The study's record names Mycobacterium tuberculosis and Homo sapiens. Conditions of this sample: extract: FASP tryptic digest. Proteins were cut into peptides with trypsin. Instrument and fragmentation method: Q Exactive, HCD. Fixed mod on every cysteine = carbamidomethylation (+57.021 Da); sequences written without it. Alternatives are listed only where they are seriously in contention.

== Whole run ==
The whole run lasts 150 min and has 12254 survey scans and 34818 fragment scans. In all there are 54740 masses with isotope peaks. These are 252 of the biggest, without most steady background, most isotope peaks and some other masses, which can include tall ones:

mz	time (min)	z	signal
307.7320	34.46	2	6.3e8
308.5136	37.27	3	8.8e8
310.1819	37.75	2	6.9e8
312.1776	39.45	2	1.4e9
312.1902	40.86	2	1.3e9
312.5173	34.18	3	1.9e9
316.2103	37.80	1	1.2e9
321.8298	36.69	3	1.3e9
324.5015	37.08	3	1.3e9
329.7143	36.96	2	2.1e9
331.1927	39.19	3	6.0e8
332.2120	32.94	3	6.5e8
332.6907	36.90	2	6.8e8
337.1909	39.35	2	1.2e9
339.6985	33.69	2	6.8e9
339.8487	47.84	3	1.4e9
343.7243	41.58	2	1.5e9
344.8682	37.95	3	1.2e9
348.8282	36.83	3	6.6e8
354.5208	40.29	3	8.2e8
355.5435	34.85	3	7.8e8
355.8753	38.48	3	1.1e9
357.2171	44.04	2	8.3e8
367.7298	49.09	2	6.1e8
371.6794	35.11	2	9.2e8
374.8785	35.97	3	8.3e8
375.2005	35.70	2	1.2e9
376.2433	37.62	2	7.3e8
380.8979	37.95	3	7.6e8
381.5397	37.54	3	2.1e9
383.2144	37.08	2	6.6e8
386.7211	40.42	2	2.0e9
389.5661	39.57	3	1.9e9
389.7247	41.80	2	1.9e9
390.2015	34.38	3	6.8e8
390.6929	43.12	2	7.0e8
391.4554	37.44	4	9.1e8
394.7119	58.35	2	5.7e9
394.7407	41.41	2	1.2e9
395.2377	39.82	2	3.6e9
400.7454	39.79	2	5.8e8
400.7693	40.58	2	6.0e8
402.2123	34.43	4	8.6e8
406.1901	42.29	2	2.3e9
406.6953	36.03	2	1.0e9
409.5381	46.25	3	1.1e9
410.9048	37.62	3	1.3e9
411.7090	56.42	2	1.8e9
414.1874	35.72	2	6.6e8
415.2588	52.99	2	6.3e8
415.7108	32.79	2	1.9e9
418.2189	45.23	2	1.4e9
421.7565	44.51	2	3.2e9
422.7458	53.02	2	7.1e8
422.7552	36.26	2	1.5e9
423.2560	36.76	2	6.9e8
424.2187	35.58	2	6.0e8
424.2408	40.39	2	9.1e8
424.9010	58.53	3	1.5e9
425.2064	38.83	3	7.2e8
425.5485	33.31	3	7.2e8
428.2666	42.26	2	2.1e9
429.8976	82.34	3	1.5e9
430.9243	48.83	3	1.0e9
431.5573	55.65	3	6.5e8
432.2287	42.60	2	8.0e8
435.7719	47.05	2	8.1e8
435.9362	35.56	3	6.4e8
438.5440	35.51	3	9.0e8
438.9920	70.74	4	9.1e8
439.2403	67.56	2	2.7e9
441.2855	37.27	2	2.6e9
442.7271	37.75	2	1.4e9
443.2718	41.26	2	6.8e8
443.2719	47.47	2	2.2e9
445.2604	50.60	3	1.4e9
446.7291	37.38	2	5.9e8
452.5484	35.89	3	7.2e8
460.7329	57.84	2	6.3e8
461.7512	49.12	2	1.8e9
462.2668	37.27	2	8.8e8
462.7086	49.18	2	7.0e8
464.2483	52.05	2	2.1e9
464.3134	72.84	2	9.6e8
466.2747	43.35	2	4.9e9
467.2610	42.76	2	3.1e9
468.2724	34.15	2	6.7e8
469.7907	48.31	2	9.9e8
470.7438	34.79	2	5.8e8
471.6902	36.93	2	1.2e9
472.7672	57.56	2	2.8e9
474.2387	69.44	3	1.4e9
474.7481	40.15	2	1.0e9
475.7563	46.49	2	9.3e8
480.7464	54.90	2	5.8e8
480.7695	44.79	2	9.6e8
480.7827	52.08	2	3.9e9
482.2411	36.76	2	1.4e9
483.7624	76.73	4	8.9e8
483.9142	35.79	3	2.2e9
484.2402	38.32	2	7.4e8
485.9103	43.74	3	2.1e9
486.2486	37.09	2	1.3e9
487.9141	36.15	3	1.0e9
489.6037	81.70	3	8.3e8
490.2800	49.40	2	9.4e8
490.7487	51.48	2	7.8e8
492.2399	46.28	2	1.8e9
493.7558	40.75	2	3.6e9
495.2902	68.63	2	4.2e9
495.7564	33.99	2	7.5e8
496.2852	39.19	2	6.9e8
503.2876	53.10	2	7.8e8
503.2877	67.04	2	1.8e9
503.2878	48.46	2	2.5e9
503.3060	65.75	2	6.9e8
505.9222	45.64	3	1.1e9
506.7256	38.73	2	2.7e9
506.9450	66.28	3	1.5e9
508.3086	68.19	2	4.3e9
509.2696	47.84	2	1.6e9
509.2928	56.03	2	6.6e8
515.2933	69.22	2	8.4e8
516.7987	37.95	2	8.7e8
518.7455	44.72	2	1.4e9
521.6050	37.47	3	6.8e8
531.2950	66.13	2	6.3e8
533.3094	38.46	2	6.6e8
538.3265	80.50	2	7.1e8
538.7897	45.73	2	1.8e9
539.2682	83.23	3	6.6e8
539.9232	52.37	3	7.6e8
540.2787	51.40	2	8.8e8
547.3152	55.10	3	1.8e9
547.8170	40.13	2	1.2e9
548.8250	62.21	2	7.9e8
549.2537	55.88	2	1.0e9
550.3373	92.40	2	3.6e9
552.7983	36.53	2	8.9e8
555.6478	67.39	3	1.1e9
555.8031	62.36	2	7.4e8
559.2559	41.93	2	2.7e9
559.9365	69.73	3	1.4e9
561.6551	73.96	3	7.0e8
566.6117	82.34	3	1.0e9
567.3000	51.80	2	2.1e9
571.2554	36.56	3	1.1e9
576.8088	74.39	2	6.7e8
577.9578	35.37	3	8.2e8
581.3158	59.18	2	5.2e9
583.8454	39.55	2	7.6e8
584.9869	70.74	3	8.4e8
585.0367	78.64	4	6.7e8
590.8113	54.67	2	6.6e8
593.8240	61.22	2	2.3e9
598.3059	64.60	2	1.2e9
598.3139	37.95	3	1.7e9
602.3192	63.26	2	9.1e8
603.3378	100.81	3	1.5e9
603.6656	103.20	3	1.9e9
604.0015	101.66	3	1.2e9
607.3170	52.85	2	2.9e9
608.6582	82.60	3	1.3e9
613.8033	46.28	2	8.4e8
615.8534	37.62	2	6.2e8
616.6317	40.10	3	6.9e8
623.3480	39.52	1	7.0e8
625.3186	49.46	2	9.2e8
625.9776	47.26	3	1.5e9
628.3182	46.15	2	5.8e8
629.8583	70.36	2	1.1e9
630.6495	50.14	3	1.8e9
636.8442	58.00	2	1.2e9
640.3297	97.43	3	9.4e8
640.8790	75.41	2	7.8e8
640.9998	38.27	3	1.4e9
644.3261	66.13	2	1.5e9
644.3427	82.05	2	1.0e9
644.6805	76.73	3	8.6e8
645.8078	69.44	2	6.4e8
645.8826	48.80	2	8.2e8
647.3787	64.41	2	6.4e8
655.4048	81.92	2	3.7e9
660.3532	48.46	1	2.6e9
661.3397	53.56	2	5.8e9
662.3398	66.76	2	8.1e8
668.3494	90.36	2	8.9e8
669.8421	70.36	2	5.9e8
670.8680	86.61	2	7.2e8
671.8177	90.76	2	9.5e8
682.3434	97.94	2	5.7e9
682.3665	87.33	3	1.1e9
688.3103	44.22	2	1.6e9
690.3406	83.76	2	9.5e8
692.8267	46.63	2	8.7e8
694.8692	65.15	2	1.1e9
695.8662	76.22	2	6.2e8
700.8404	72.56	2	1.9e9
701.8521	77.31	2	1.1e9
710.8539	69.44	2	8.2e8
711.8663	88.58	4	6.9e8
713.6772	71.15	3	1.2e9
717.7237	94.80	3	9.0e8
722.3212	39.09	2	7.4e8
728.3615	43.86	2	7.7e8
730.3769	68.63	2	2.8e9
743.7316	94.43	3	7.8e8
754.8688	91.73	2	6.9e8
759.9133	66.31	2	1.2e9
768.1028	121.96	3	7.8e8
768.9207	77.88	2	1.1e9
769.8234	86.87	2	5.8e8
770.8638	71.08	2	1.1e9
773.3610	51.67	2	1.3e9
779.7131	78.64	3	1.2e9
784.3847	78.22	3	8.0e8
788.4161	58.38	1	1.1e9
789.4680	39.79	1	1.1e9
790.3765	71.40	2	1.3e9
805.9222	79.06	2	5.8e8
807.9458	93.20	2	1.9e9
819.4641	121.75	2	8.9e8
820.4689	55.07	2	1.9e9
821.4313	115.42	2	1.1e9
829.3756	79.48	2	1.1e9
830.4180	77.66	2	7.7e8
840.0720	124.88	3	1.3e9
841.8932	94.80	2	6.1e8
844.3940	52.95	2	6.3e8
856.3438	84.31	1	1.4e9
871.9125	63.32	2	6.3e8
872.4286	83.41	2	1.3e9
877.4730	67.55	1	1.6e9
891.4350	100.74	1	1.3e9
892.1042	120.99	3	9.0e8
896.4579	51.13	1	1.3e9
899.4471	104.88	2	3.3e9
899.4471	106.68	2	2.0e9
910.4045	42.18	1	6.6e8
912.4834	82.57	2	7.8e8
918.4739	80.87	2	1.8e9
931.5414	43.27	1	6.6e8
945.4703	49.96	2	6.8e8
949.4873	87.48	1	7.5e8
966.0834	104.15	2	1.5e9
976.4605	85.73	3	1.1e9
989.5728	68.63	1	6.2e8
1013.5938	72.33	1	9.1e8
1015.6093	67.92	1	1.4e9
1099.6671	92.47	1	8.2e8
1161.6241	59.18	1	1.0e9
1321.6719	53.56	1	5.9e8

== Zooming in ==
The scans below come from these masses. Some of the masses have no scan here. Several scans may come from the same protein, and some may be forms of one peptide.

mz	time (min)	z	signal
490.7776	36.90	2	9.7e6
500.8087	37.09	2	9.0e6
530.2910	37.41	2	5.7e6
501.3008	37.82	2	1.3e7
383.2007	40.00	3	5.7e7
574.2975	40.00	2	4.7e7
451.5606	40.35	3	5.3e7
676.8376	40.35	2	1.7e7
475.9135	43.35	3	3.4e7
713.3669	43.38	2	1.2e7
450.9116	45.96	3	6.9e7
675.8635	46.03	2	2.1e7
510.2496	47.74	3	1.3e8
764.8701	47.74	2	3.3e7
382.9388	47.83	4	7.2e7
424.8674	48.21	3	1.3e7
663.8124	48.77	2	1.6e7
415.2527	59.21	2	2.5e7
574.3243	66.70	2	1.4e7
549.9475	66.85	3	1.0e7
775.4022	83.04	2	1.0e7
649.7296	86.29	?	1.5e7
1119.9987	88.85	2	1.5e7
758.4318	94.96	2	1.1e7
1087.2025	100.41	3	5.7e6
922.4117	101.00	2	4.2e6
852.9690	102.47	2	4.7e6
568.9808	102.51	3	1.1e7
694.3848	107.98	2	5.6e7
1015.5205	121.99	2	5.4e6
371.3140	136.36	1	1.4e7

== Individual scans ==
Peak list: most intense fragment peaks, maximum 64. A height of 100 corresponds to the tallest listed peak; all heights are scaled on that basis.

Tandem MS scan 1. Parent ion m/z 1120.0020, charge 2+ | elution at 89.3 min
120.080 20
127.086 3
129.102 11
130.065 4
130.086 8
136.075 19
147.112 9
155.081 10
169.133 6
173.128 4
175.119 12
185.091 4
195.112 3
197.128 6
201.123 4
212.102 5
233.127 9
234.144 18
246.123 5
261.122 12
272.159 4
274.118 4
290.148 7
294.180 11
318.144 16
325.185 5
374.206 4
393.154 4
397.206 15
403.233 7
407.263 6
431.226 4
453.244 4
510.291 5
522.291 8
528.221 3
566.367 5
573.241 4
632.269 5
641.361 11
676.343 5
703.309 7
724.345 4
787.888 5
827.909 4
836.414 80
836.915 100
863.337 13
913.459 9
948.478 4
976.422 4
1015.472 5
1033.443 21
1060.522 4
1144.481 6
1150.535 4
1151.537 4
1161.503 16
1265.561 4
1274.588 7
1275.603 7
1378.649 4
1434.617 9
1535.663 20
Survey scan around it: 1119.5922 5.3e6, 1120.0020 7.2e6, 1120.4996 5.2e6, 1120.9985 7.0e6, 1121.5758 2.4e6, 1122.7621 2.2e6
Peaks accounted for:
- 175.119: y1 +R
- 290.148: y2 +D
- 632.269: y5 +NNN
- 703.309: y6 +A
- 863.337: y7 +C
- 976.422: y8 +L
- 1033.443: y9 +G
- 1161.503: y10 +Q
- 1274.588: y11 +I
- 1434.617: y12 +C
- 1535.663: y13 +T
- 274.118: b2 +SW
- 1144.481: y10-NH3
- 573.241: b5-H2O
- 246.123: a2
- 318.144: GPY internal
- 374.206: PYI internal
- 431.226: GPYI internal
- 136.075: imm. Y
Peptide call: SWGPYITCIQGLCANNNDR (confidence 0.99)
Source protein: Transcobalamin-1 (TCN1, P20061)

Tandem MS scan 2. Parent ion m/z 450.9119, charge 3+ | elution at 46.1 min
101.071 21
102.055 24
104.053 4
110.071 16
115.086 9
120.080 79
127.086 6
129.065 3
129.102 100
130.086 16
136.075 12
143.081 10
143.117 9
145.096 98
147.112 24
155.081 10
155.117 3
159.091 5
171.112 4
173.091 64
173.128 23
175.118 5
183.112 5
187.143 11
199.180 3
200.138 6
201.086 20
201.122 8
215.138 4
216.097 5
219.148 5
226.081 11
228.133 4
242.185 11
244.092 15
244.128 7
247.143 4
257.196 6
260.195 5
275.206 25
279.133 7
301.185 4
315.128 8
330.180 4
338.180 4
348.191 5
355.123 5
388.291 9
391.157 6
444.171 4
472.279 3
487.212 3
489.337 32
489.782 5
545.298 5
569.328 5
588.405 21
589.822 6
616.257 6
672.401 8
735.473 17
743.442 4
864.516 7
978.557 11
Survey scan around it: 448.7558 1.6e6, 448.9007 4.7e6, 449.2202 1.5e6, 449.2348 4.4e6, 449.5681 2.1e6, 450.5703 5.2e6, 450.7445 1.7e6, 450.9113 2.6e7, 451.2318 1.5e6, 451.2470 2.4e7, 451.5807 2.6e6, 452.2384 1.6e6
Peaks accounted for:
- 147.112: y1 +K
- 275.206: y2 +K
- 388.291: y3 +L
- 489.337: y4 +T
- 588.405: y5 +V
- 735.473: y6 +F
- 864.516: y7 +E
- 978.557: y8 +N
- 489.782: y8++
- 589.822: y10++ +AE
- 173.091: b2 +TA
- 244.128: b3 +A
- 487.212: b5 +EN
- 616.257: b6 +E
- 129.102: y1-H2O
- 130.086: y1-NH3
- 257.196: y2-H2O
- 545.298: y9-H2O++
- 155.081: b2-H2O
- 145.096: a2
- 115.086: AA-CO internal
- 143.081: AA internal
- 173.128: VT-CO internal
- 183.112: VT-H2O internal
- 187.143: TL-CO internal
- 201.086: AE internal
- 201.122: VT internal
- 215.138: TL internal
- 216.097: EN-CO internal
- 219.148: FV-CO internal
- 226.081: EN-H2O internal
- 242.185: LK internal
- 244.092: EN internal
- 247.143: FV internal
- 315.128: AEN internal
- 330.180: FVT-H2O internal
- 348.191: FVT internal
- 391.157: NEF internal
- 444.171: AENE internal
- 102.055: imm. E
- 120.080: imm. F
Peptide call: TAAENEFVTLKK (confidence 0.99)
Source protein: Keratin, type II cytoskeletal 6A (KRT6A, P02538) (or a close relative), a common contaminant

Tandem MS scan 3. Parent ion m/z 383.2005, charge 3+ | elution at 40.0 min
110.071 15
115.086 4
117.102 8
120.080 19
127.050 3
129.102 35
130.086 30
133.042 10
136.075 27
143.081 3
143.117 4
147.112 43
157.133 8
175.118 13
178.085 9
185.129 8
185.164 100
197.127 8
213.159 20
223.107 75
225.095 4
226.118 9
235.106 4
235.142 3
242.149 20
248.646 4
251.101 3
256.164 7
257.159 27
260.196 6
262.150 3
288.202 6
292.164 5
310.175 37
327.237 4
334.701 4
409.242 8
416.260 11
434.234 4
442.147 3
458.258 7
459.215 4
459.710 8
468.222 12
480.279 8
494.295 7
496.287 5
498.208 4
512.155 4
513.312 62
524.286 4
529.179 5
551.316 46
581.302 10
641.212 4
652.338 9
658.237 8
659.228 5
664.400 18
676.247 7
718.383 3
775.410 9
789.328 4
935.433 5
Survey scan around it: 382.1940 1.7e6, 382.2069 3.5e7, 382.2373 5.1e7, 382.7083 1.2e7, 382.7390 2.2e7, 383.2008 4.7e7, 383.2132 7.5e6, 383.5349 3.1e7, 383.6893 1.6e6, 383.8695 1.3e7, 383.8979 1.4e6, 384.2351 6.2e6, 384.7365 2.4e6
Peaks accounted for:
- 147.112: y1 +K
- 260.196: y2 +I
- 494.295: y4 +SF
- 718.383: y6 +SH
- 775.410: y7 +G
- 935.433: y8 +C
- 468.222: y8++
- 213.159: b2 +LV
- 129.102: y1-H2O
- 130.086: y1-NH3
- 459.215: y8-H2O++
- 459.710: y8-NH3++
- 185.164: a2
- 442.147: CGSH internal
- 110.071: imm. H
- 120.080: imm. F
- 133.042: imm. C(cam)
Peptide call: LVCGSHSFIK (confidence 0.99)
Source protein: Myeloid cell nuclear differentiation antigen (MNDA, P41218)
Looks chimeric with: VLAAVYK (2+, m/z 382.24): y2 310.175, y3 409.242, y4 480.279, y5 551.316, y6 664.400

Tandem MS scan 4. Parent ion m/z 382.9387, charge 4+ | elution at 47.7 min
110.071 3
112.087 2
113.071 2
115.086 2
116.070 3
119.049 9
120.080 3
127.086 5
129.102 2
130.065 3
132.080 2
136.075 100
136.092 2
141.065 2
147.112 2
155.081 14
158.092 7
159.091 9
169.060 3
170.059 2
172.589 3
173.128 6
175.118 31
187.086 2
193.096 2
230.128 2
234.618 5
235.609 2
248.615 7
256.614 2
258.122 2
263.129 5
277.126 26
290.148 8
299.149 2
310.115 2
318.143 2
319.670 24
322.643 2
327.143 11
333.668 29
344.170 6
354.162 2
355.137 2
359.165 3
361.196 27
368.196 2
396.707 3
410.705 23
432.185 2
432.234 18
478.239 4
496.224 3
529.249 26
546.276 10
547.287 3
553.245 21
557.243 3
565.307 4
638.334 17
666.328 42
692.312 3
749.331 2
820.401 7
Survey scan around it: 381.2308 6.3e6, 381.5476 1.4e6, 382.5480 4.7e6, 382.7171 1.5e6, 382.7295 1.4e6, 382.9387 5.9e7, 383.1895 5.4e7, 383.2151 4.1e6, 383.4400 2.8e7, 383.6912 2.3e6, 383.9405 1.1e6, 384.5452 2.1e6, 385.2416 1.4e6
Peaks accounted for:
- 175.118: y1 +R
- 361.196: y2 +W
- 432.234: y3 +A
- 546.276: y4 +N
- 359.165: b3 +SRD
- 496.224: b4 +H
- 248.615: b4++
- 553.245: b5 +G
- 277.126: b5++
- 666.328: b6 +L
- 333.668: b6++
- 820.401: b8 +PG
- 410.705: b8++
- 158.092: y1-NH3
- 344.170: y2-NH3
- 172.589: y2-NH3++
- 529.249: y4-NH3
- 692.312: y5-NH3
- 749.331: y6-NH3
- 638.334: a6
- 127.086: PG-CO internal
- 155.081: PG internal
- 230.128: AW-CO internal
- 258.122: AW internal
- 310.115: DHG internal
- 318.143: PGY internal
- 432.185: PGYN internal
- 110.071: imm. H
- 112.087: imm. R-NH3
- 136.075: imm. Y
- 159.091: imm. W
Peptide call: SRDHGLPGYNAWR (confidence 0.99)
Source protein: Myeloperoxidase (MPO, P05164) (or a close relative)

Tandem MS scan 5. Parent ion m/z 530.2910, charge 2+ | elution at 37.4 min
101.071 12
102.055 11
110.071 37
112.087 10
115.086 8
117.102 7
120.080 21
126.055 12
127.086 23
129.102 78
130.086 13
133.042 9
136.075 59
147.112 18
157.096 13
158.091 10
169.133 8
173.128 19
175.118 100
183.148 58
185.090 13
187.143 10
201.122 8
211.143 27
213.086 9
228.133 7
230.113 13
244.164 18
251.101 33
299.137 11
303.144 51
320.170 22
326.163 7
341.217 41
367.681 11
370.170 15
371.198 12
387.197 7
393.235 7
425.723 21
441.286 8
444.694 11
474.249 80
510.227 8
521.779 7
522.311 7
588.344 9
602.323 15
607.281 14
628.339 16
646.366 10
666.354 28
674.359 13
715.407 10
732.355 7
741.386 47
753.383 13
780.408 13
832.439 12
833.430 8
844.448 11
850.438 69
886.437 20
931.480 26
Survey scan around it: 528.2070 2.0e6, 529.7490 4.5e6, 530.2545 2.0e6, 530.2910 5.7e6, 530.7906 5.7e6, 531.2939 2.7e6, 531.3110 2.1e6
Peaks accounted for:
- 175.118: y1 +R
- 602.323: y5
- 715.407: y6 +I
- 844.448: y7 +E
- 931.480: y8 +S
- 158.091: y1-NH3
- 521.779: p-NH3++
- 102.055: imm. E
- 112.087: imm. R-NH3
Peptide call: KSEIAELNR (confidence 0.90)
Source protein: Keratin, type II cytoskeletal 4 (KRT4, P19013) (or a close relative), a common contaminant

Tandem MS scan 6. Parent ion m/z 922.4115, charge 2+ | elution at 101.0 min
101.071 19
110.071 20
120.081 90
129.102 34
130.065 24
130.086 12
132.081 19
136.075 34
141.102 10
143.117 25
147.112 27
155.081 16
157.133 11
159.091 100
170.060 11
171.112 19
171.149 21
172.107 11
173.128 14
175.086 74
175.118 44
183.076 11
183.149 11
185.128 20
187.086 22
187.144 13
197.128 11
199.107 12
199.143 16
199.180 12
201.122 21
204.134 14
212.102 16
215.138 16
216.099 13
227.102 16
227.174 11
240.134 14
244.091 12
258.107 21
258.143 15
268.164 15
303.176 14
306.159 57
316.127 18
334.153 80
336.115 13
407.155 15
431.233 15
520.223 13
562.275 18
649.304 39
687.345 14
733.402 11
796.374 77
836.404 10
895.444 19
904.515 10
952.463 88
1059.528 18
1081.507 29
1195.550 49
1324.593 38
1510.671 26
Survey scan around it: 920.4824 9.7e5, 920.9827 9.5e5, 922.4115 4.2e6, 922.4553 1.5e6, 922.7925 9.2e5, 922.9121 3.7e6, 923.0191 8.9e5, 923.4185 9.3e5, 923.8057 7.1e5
Peaks accounted for:
- 175.118: y1 +R
- 303.176: y2 +Q
- 431.233: y3 +Q
- 562.275: y4 +M
- 649.304: y5 +S
- 796.374: y6 +F
- 895.444: y7 +V
- 952.463: y8 +G
- 1081.507: y9 +E
- 1195.550: y10 +N
- 1324.593: y11 +E
- 1510.671: y12 +W
- 334.153: b2 +FW
- 306.159: a2
- 216.099: EN-CO internal
- 244.091: EN internal
- 316.127: WE internal
- 101.071: imm. Q
- 120.081: imm. F
- 159.091: imm. W
Peptide call: FWWENEGVFSMQQR (confidence 0.99)
Source protein: Myeloperoxidase (MPO, P05164)

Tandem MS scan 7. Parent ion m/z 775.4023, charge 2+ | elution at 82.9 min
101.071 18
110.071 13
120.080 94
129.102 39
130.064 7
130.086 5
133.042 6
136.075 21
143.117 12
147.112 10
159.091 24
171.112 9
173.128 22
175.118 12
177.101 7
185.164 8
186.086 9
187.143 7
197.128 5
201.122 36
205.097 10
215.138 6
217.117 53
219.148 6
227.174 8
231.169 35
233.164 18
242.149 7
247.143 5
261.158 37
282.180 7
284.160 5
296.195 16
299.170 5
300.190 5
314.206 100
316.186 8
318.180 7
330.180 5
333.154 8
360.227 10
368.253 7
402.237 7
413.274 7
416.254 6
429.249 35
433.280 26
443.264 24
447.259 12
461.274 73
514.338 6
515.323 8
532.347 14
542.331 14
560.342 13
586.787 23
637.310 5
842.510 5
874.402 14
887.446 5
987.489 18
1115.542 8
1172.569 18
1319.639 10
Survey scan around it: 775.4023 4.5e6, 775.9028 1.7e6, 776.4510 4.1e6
Peaks accounted for:
- 231.169: y2 +LV
- 874.402: b8
- 987.489: b9 +L
- 1115.542: b10 +Q
- 1172.569: b11 +G
- 586.787: b11++
- 1319.639: b12 +F
- 360.227: y3-H2O
- 296.195: b3-NH3
- 299.170: GLQ internal
- 318.180: GFL internal
- 333.154: QGF internal
- 101.071: imm. Q
- 120.080: imm. F
- 133.042: imm. C(cam)
Peptide call: KLADQCTGLQGFLV (confidence 0.80); alternatively something else (confidence 0.20)
Source protein: Tubulin alpha-1A chain (TUBA1A, Q71U36) (or a close relative), if the peptide is right

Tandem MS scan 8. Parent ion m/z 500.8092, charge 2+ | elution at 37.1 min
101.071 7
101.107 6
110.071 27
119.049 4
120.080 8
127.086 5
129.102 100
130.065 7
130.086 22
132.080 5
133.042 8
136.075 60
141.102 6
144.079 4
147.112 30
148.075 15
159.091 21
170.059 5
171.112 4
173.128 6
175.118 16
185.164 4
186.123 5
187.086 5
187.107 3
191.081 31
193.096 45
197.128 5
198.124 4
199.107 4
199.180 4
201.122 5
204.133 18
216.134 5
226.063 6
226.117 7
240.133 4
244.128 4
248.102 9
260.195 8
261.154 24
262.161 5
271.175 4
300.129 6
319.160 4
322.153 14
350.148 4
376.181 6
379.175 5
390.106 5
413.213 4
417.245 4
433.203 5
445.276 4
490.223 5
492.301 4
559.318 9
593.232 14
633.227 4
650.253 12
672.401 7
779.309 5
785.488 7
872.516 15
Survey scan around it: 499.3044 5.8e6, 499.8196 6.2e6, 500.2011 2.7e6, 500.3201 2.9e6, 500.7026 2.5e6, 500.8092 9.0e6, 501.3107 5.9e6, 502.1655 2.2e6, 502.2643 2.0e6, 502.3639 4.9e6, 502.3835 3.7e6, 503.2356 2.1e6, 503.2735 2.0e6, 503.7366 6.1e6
Peaks accounted for:
- 147.112: y1 +K
- 260.195: y2 +I
- 445.276: y4 +GQ
- 559.318: y5 +N
- 672.401: y6 +I
- 785.488: y7 +L
- 872.516: y8 +S
- 216.134: b2 +KS
- 129.102: y1-H2O
- 130.086: y1-NH3
- 198.124: b2-H2O
- 199.107: b2-NH3
- 101.107: a1
- 492.301: p-NH3++
- 101.071: imm. Q
Peptide call: KSLINGQIK (confidence 0.99)
Source protein: Transcobalamin-1 (TCN1, P20061)

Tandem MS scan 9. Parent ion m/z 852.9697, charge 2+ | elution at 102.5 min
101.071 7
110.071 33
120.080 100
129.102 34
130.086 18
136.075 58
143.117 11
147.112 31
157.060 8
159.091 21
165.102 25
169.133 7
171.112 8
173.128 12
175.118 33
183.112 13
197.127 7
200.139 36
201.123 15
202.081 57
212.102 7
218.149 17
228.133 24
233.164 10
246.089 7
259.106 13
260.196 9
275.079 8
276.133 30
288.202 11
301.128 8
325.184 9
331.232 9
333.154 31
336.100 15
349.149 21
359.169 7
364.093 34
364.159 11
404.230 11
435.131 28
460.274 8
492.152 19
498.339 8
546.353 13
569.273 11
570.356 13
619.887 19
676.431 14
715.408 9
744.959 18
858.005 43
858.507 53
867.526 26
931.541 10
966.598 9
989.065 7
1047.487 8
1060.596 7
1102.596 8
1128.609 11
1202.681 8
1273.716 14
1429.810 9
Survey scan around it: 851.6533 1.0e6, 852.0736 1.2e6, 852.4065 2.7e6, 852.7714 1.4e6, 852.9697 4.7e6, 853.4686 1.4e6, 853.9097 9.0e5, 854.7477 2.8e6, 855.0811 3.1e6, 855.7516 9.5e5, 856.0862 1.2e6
Peaks accounted for:
- 147.112: y1 +K
- 218.149: y2 +A
- 331.232: y3 +L
- 460.274: y4 +E
- 1202.681: y10
- 1273.716: y11 +A
- 1429.810: y13 +GV
- 715.408: y13++
- 276.133: b2 +FQ
- 333.154: b3 +G
- 129.102: y1-H2O
- 130.086: y1-NH3
- 200.139: y2-H2O
- 201.123: y2-NH3
- 259.106: b2-NH3
- 228.133: GVA internal
- 101.071: imm. Q
- 120.080: imm. F
Peptide call: FQGVACLDKLIELAK (confidence 0.99)
Source protein: Myeloid cell nuclear differentiation antigen (MNDA, P41218)

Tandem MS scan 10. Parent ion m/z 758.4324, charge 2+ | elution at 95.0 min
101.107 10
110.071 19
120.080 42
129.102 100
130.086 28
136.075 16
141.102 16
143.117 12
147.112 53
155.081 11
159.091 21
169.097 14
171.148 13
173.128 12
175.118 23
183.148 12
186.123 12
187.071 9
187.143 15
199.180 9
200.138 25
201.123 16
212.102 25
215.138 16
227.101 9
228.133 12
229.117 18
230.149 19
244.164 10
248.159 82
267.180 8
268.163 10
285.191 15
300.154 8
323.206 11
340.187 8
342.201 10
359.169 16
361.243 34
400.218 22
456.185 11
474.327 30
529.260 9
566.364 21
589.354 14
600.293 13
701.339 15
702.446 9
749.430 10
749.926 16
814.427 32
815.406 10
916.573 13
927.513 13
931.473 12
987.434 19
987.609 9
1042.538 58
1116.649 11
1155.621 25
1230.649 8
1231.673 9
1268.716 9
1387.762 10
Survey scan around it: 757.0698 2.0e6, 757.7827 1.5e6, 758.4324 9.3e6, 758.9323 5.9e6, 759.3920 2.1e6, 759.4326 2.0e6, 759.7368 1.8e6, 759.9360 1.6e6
Peaks accounted for:
- 147.112: y1 +K
- 248.159: y2 +T
- 361.243: y3 +L
- 474.327: y4 +I
- 589.354: y5 +D
- 916.573: y8 +TII
- 987.609: y9 +A
- 1116.649: y10 +E
- 1231.673: y11 +D
- 1387.762: y13 +GV
- 186.123: b2 +KG
- 285.191: b3 +V
- 400.218: b4 +D
- 529.260: b5 +E
- 600.293: b6 +A
- 701.339: b7 +T
- 814.427: b8 +I
- 927.513: b9 +I
- 1042.538: b10 +D
- 1155.621: b11 +I
- 1268.716: b12 +L
- 129.102: y1-H2O
- 130.086: y1-NH3
- 230.149: y2-H2O
- 169.097: b2-NH3
- 267.180: b3-H2O
- 268.163: b3-NH3
- 101.107: a1
- 749.430: p-H2O++
- 749.926: p-NH3++
- 187.143: TI-CO internal
- 201.123: ID-CO internal
- 215.138: TI internal
- 229.117: ID internal
- 342.201: IID internal
Peptide call: KGVDEATIIDILTK (confidence 0.99)
Source protein: Annexin A1 (ANXA1, P04083)

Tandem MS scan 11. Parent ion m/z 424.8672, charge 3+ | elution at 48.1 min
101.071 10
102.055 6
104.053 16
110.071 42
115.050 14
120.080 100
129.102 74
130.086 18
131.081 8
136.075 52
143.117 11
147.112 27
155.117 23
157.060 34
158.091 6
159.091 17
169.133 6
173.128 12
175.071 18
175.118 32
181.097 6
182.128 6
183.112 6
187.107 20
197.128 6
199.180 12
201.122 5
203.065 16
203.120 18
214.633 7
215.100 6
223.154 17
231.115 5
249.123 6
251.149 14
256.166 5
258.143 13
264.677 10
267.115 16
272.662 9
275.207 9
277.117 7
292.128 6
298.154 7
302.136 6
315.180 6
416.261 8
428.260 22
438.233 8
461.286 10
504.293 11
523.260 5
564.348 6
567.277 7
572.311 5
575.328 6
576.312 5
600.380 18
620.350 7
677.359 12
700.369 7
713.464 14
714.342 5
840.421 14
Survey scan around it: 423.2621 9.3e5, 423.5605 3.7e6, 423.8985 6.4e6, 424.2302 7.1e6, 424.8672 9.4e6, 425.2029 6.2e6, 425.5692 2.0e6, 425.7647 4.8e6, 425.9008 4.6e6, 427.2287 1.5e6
Peaks accounted for:
- 147.112: y1 +K
- 275.207: y2 +K
- 461.286: y3 +W
- 576.312: y4 +D
- 677.359: y5 +T
- 840.421: y6 +Y
- 203.065: b2 +SD
- 302.136: b3 +V
- 129.102: y1-H2O
- 130.086: y1-NH3
- 175.071: a2
- 104.053: imm. M
- 136.075: imm. Y
- 159.091: imm. W
Peptide call: SDVMYTDWKK (confidence 0.99)
Source protein: Alpha-1-acid glycoprotein 2 (ORM2, P19652)

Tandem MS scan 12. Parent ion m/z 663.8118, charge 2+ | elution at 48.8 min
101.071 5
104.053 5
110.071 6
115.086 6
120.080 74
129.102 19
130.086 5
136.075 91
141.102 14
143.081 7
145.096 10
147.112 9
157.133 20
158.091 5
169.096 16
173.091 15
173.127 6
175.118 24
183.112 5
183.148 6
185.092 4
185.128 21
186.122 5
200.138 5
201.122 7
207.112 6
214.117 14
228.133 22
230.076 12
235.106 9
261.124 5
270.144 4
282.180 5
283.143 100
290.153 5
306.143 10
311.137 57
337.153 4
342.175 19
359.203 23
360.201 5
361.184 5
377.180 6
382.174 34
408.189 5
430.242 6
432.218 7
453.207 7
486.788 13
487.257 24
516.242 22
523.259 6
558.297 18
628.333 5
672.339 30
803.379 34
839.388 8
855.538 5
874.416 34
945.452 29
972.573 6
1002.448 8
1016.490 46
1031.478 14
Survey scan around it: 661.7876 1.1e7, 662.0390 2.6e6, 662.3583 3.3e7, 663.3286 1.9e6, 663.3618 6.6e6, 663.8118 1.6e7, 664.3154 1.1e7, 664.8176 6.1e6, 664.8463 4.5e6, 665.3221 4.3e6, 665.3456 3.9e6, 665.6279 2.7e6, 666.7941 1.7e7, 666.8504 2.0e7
Peaks accounted for:
- 175.118: y1 +R
- 359.203: y3 +PS
- 430.242: y4 +A
- 487.257: y5 +G
- 558.297: y6 +A
- 672.339: y7 +N
- 803.379: y8 +M
- 874.416: y9 +A
- 945.452: y10 +A
- 1016.490: y11 +A
- 311.137: b2 +FY
- 382.174: b3 +A
- 453.207: b4 +A
- 158.091: y1-NH3
- 342.175: y3-NH3
- 283.143: a2
- 115.086: AA-CO internal
- 141.102: AP-CO internal
- 143.081: AA internal
- 169.096: AP internal
- 185.092: PS internal
- 207.112: YA-CO internal
- 214.117: AAA internal
- 235.106: YA internal
- 306.143: YAA internal
- 377.180: YAAA internal
- 104.053: imm. M
- 120.080: imm. F
- 136.075: imm. Y
Peptide call: FYAAAMNAGAPSR (confidence 0.99)
Source protein: Folate receptor gamma (FOLR3, P41439)

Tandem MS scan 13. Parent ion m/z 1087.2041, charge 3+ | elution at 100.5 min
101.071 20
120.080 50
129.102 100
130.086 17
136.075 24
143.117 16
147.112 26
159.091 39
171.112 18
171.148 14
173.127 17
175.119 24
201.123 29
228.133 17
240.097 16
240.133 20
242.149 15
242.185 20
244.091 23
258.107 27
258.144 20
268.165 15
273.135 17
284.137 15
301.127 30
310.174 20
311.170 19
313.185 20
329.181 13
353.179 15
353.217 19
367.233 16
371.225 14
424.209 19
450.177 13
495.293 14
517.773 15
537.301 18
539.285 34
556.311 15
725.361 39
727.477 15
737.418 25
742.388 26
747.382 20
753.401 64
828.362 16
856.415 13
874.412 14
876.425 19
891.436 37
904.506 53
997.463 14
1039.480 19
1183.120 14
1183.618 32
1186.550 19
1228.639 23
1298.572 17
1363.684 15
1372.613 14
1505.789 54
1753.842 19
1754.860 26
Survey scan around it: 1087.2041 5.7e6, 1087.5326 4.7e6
Peaks accounted for:
- 147.112: y1 +K
- 310.174: y2 +Y
- 537.301: y4 +LN
- 737.418: y6 +SI
- 1505.789: y12
- 753.401: y12++
- 242.185: b2 +LK
- 371.225: b3 +E
- 1298.572: b10
- 129.102: y1-H2O
- 130.086: y1-NH3
- 353.217: b3-H2O
- 101.071: imm. Q
- 120.080: imm. F
- 136.075: imm. Y
- 159.091: imm. W
Peptide call: LKEEEFCSFQINEVPWEDKISILNYK with an M+1 precursor (confidence 0.80); alternatively LKEEEFCSFQIN[+0.9840]EVPWEDKISILNYK (confidence 0.05)
Source protein: Cystatin-D (CST5, P28325)

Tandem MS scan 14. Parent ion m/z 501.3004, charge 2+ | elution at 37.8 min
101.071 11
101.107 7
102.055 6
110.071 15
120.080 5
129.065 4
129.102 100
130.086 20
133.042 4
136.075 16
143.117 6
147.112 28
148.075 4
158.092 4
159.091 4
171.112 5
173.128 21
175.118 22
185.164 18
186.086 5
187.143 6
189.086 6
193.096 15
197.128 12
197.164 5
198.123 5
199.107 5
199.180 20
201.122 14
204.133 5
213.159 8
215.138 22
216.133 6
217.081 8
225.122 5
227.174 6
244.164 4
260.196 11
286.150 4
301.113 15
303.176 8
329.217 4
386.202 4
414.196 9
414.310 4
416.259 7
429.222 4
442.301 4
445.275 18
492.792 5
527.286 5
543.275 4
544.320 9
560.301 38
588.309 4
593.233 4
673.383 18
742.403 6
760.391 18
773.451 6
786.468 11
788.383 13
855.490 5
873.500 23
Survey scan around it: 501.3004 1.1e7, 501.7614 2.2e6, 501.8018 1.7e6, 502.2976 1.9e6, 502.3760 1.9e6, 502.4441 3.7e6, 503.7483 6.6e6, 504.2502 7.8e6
Relative to scan 8, the neutral mass is about 0.98 Da heavier. Shared peaks include that scan's b2, y1, y2 and y4. Moved by the same mass: that scan's y5 to 560.301, y6 to 673.383, y7 to 786.468, y8 to 873.500.
Peaks accounted for:
- 147.112: y1 +K
- 260.196: y2 +I
- 445.275: y4 +GQ
- 560.301: y5 +N[+0.9840]
- 673.383: y6 +I
- 786.468: y7 +L
- 873.500: y8 +S
- 216.133: b2 +KS
- 329.217: b3 +L
- 442.301: b4 +I
- 742.403: b7 +N[+0.9840]GQ
- 855.490: b8 +I
- 129.102: y1-H2O
- 130.086: y1-NH3
- 543.275: y5-NH3
- 198.123: b2-H2O
- 199.107: b2-NH3
- 101.107: a1
- 492.792: p-NH3++
- 301.113: N[+0.9840]GQ internal
- 414.196: IN[+0.9840]GQ internal
- 101.071: imm. Q
Peptide call: KSLIN[+0.9840]GQIK (confidence 0.99)
Source protein: Transcobalamin-1 (TCN1, P20061)

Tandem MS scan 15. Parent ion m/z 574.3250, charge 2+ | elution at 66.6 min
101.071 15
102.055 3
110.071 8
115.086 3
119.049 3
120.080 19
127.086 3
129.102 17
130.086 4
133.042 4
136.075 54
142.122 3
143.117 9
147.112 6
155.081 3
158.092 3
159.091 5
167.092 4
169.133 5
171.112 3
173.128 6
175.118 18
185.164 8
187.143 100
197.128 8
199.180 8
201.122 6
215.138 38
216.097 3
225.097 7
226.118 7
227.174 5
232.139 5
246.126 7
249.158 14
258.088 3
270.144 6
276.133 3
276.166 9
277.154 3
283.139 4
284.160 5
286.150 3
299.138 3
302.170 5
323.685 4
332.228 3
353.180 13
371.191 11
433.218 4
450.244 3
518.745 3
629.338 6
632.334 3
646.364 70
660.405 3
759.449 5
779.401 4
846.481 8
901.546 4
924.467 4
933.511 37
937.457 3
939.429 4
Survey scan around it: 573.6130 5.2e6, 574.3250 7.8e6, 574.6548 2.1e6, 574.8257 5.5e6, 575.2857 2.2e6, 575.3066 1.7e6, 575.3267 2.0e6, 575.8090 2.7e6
Peaks accounted for:
- 175.118: y1 +R
- 450.244: y3 +FQ
- 646.364: y5 +PV
- 323.685: y5++
- 759.449: y6 +I
- 846.481: y7 +S
- 933.511: y8 +S
- 215.138: b2 +TL
- 302.170: b3 +S
- 158.092: y1-NH3
- 286.150: y2-NH3
- 433.218: y3-NH3
- 629.338: y5-NH3
- 197.128: b2-H2O
- 284.160: b3-H2O
- 371.191: b4-H2O
- 187.143: a2
- 173.128: LS-CO internal
- 201.122: LS internal
- 276.133: FQ internal
- 101.071: imm. Q
- 120.080: imm. F
Peptide call: TLSSIPVFQR (confidence 0.99)
Source protein: Neutral alpha-glucosidase AB (GANAB, Q14697)

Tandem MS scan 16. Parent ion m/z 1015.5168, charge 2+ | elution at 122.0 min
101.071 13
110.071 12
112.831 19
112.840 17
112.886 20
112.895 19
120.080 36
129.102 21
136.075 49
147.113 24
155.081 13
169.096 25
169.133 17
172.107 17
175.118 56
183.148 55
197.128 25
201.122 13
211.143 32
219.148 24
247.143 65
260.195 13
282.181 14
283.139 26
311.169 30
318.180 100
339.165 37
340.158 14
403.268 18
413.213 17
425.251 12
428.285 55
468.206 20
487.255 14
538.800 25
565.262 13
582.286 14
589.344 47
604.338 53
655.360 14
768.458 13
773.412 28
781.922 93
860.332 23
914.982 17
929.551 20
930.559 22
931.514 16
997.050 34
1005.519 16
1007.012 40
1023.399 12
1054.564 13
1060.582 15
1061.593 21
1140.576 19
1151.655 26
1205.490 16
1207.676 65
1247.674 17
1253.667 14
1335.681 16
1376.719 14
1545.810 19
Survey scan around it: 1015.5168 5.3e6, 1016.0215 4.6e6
Peaks accounted for:
- 175.118: y1 +R
- 538.800: y8++
- 781.922: y12++
- 339.165: b3 +QN[-17.0265]L
- 468.206: b4 +E
- 565.262: b5 +P
- 655.360: y5-NH3
- 931.514: y7-NH3
- 1335.681: y10-NH3
- 1545.810: y12-NH3
- 773.412: y12-NH3++
- 101.071: a1
- 311.169: a3
- 1007.012: p-NH3++
- 487.255: EPLF internal
- 120.080: imm. F
- 136.075: imm. Y
Peptide call: QN[-17.0265]LEPLFEQYINNLRR (confidence 0.25); alternatively Q[-17.0265]NLEPLFEQYINNLRR (confidence 0.10); alternatively something else (confidence 0.65)
Source protein: Keratin, type II cytoskeletal 6A (KRT6A, P02538) (or a close relative), a common contaminant, if the peptide is right

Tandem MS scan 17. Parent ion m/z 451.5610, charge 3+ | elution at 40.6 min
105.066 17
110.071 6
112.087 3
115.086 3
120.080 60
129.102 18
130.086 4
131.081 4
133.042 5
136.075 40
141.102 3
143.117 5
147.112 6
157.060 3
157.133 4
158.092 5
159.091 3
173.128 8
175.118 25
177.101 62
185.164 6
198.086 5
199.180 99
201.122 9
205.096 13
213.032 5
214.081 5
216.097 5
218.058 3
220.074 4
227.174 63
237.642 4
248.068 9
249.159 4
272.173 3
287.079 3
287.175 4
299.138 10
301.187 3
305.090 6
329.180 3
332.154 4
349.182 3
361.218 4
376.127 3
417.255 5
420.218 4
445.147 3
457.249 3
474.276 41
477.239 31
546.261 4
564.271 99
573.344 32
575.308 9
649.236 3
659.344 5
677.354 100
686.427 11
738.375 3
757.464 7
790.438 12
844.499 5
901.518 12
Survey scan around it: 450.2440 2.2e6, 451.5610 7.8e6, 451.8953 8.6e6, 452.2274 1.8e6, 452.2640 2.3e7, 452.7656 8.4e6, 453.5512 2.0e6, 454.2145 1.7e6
Peaks accounted for:
- 175.118: y1 +R
- 417.255: y4 +GGK
- 474.276: y5 +G
- 237.642: y5++
- 573.344: y6 +V
- 287.175: y6++
- 686.427: y7 +I
- 757.464: y8 +A
- 844.499: y9 +S
- 901.518: y10 +G
- 205.096: b2 +GF
- 158.092: y1-NH3
- 457.249: y5-NH3
- 649.236: b7-H2O
- 177.101: a2
- 198.086: GSA-H2O internal
- 216.097: GSA internal
- 287.079: SCG-H2O internal
- 305.090: SCG internal
- 329.180: GSAI internal
- 376.127: CGSA internal
- 112.087: imm. R-NH3
- 120.080: imm. F
- 133.042: imm. C(cam)
Peptide call: GFSCGSAIVGGGKR (confidence 0.99)
Source protein: Keratin, type II cytoskeletal 4 (KRT4, P19013) (or a close relative), a common contaminant

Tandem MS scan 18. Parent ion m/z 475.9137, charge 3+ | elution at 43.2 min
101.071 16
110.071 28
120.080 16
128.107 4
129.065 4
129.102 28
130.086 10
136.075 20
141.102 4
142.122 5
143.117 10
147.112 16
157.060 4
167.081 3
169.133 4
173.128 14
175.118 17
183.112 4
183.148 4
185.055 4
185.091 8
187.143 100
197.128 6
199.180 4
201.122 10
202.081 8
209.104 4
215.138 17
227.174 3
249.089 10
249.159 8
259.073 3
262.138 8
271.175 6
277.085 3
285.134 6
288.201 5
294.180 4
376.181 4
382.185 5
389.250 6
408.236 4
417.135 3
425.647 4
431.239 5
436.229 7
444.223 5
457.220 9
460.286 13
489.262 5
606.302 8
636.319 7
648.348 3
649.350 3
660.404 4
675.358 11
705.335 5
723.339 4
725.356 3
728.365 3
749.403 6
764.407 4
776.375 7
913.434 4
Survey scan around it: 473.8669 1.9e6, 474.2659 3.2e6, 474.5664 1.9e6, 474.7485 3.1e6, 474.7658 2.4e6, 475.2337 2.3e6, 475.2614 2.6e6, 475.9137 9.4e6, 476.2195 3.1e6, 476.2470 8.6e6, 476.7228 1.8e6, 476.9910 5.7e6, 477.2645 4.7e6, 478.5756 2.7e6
Peaks accounted for:
- 147.112: y1 +K
- 262.138: y2 +D
- 376.181: y3 +N
- 489.262: y4 +L
- 705.335: y6 +TD
- 776.375: y7 +A
- 913.434: y8 +H
- 457.220: y8++
- 606.302: y12++
- 215.138: b2 +TL
- 129.102: y1-H2O
- 130.086: y1-NH3
- 197.128: b2-H2O
- 187.143: a2
- 110.071: imm. H
Peptide call: TLAGGIHATDLNDK (confidence 0.99)
Source protein: Cystatin-D (CST5, P28325)

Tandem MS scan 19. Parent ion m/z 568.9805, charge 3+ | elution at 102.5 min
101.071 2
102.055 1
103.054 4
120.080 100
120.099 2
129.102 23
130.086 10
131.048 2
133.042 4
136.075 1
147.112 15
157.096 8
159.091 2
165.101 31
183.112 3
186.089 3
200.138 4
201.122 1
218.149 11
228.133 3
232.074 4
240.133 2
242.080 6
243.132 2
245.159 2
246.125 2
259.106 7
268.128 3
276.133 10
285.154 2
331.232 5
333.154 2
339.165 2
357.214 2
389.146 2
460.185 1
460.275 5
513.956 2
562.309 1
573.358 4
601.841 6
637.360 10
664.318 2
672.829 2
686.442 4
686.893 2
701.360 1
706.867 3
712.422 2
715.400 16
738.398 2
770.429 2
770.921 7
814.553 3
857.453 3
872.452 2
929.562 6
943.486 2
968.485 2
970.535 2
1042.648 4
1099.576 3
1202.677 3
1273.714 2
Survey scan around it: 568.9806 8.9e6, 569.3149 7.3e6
Same neutral mass as scan 9, at another charge and at about the same time. The peaks in common include that scan's b3, y1, y2, y3, y4, y10, y11 and y13++.
Peaks accounted for:
- 147.112: y1 +K
- 218.149: y2 +A
- 331.232: y3 +L
- 460.275: y4 +E
- 573.358: y5 +I
- 686.442: y6 +L
- 929.562: y8 +DK
- 1042.648: y9 +L
- 1202.677: y10 +C
- 601.841: y10++
- 1273.714: y11 +A
- 637.360: y11++
- 686.893: y12++ +V
- 715.400: y13++ +G
- 276.133: b2 +FQ
- 333.154: b3 +G
- 129.102: y1-H2O
- 130.086: y1-NH3
- 200.138: y2-H2O
- 201.122: y2-NH3
- 770.429: y14-H2O++
- 259.106: b2-NH3
- 157.096: GV internal
- 228.133: GVA internal
- 232.074: AC internal
- 243.132: IE internal
- 285.154: QGV internal
- 357.214: LDK internal
- 389.146: CLD internal
- 460.185: ACLD internal
- 101.071: imm. Q
- 102.055: imm. E
- 120.080: imm. F
- 133.042: imm. C(cam)
Peptide call: FQGVACLDKLIELAK (confidence 0.99)
Source protein: Myeloid cell nuclear differentiation antigen (MNDA, P41218)

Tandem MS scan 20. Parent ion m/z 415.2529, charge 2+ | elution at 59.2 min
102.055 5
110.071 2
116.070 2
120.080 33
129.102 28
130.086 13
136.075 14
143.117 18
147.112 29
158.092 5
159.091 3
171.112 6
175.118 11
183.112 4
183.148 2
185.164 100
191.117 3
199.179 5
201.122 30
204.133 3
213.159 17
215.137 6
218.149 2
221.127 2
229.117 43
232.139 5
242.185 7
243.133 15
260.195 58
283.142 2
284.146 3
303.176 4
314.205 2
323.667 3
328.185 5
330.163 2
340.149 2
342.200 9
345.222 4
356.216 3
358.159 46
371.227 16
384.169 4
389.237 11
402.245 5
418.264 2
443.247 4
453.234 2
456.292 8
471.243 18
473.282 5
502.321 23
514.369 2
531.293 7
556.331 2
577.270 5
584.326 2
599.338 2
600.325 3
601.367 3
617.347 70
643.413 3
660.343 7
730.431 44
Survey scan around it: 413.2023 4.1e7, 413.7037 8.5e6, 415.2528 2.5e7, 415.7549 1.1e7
Peaks accounted for:
- 147.112: y1 +K
- 260.195: y2 +L
- 389.237: y3 +E
- 502.321: y4 +L
- 617.347: y5 +D
- 730.431: y6 +L
- 213.159: b2 +VL
- 328.185: b3 +D
- 129.102: y1-H2O
- 130.086: y1-NH3
- 242.185: y2-H2O
- 371.227: y3-H2O
- 599.338: y5-H2O
- 600.325: y5-NH3
- 185.164: a2
- 201.122: LD-CO internal
- 215.137: LE-CO internal
- 229.117: LD internal
- 243.133: LE internal
- 340.149: DLE-H2O internal
- 342.200: LDL internal
- 356.216: LEL internal
- 358.159: DLE internal
- 471.243: LDLE internal
- 102.055: imm. E
Peptide call: VLDLELK (confidence 0.99)
Source protein: Annexin A1 (ANXA1, P04083)

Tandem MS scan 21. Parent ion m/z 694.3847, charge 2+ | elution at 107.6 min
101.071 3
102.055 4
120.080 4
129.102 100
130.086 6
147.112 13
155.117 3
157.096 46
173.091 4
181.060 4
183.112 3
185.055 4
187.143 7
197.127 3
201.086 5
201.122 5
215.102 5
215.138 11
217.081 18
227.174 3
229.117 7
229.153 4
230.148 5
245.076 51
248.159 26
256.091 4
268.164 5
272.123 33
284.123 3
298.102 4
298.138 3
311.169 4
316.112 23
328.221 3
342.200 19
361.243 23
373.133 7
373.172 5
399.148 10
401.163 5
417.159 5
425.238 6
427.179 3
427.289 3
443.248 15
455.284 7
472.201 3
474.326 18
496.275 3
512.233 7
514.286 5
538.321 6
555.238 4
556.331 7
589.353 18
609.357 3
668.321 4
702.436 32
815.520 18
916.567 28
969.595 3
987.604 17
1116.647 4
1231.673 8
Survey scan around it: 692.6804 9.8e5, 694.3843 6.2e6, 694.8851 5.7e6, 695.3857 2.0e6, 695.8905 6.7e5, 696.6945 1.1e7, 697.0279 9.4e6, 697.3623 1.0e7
Relative to scan 10, the neutral mass is about 128.10 Da lighter. Recurring here: scan 10's y2, y3, y4, y5, y8, y9, y10 and y11. Moved by the same mass: scan 10's b3 to 157.096 (b2 here), b4 to 272.123 (b3 here), b5 to 401.163 (b4 here), b6 to 472.201 (b5 here).
Peaks accounted for:
- 147.112: y1 +K
- 248.159: y2 +T
- 361.243: y3 +L
- 474.326: y4 +I
- 589.353: y5 +D
- 702.436: y6 +I
- 815.520: y7 +I
- 916.567: y8 +T
- 987.604: y9 +A
- 1116.647: y10 +E
- 1231.673: y11 +D
- 157.096: b2 +GV
- 272.123: b3 +D
- 401.163: b4 +E
- 472.201: b5 +A
- 130.086: y1-NH3
- 230.148: y2-H2O
- 969.595: y9-H2O
- 555.238: b6-H2O
- 668.321: b7-H2O
- 129.102: a2
- 373.172: a4
- 173.091: AT internal
- 187.143: TI-CO internal
- 197.127: TI-H2O internal
- 201.086: EA internal
- 201.122: ID-CO internal
- 215.102: VD internal
- 215.138: TI internal
- 217.081: DE-CO internal
- 227.174: II internal
- 229.117: ID internal
- 245.076: DE internal
- 298.102: DEA-H2O internal
- 316.112: DEA internal
- 328.221: TII internal
- 342.200: IID internal
- 417.159: DEAT internal
- 443.248: TIID internal
- 455.284: IIDI internal
- 102.055: imm. E
Peptide call: GVDEATIIDILTK (confidence 0.99)
Source protein: Annexin A1 (ANXA1, P04083)

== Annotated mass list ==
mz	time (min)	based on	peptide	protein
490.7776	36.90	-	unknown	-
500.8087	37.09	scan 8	KSLINGQIK	TCN1
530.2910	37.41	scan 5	KSEIAELNR	KRT4 (or a close relative), a contaminant
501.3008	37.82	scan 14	KSLIN[+0.9840]GQIK	TCN1
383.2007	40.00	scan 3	LVCGSHSFIK	MNDA
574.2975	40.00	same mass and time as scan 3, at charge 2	LVCGSHSFIK	MNDA
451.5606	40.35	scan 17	GFSCGSAIVGGGKR	KRT4 (or a close relative), a contaminant
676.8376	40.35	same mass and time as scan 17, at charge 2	GFSCGSAIVGGGKR	KRT4 (or a close relative), a contaminant
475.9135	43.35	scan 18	TLAGGIHATDLNDK	CST5
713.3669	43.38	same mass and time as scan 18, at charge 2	TLAGGIHATDLNDK	CST5
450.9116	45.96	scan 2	TAAENEFVTLKK	KRT6A (or a close relative), a contaminant
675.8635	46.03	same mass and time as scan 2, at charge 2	TAAENEFVTLKK	KRT6A (or a close relative), a contaminant
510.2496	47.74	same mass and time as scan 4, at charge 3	SRDHGLPGYNAWR	MPO (or a close relative)
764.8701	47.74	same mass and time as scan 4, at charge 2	SRDHGLPGYNAWR	MPO (or a close relative)
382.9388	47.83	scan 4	SRDHGLPGYNAWR	MPO (or a close relative)
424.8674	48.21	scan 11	SDVMYTDWKK	ORM2
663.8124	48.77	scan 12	FYAAAMNAGAPSR	FOLR3
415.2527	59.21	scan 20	VLDLELK	ANXA1
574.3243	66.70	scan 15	TLSSIPVFQR	GANAB
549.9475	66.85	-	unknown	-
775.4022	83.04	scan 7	KLADQCTGLQGFLV (uncertain)	TUBA1A (or a close relative), if the peptide is right
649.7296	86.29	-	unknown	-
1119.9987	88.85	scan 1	SWGPYITCIQGLCANNNDR	TCN1
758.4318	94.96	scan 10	KGVDEATIIDILTK	ANXA1
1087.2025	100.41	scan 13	LKEEEFCSFQINEVPWEDKISILNYK with an M+1 precursor (uncertain)	CST5
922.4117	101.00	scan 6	FWWENEGVFSMQQR	MPO
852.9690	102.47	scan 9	FQGVACLDKLIELAK	MNDA
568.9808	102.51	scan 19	FQGVACLDKLIELAK	MNDA
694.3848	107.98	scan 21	GVDEATIIDILTK	ANXA1
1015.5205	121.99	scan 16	QN[-17.0265]LEPLFEQYINNLRR (only a guess)	KRT6A (or a close relative), a contaminant, if the peptide is right
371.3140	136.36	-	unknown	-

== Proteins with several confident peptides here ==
- Scans 1, 8 and 14: 2 peptides of Transcobalamin-1 (TCN1, P20061). These scans cover residues 200-208 and 381-399 of its 433 residues.
- Scans 3, 9 and 19: 2 peptides of Myeloid cell nuclear differentiation antigen (MNDA, P41218). These scans cover residues 56-70 and 383-392 of its 407 residues.
- Scans 4 and 6: 2 peptides of Myeloperoxidase (MPO, P05164). These scans cover residues 591-603 and 678-691 of its 745 residues. 1 of the peptides could also come from a close relative.
- Scans 5 and 17: 2 peptides of Keratin, type II cytoskeletal 4 (KRT4, P19013), a common contaminant. These scans cover residues 14-27 and 352-360 of its 520 residues.
- Scans 10, 20 and 21: 3 peptides of Annexin A1 (ANXA1, P04083). These scans cover residues 58-71 and 251-257 of its 346 residues.
- Scans 13 and 18: 2 peptides of Cystatin-D (CST5, P28325). These scans cover residues 29-42 and 113-138 of its 142 residues.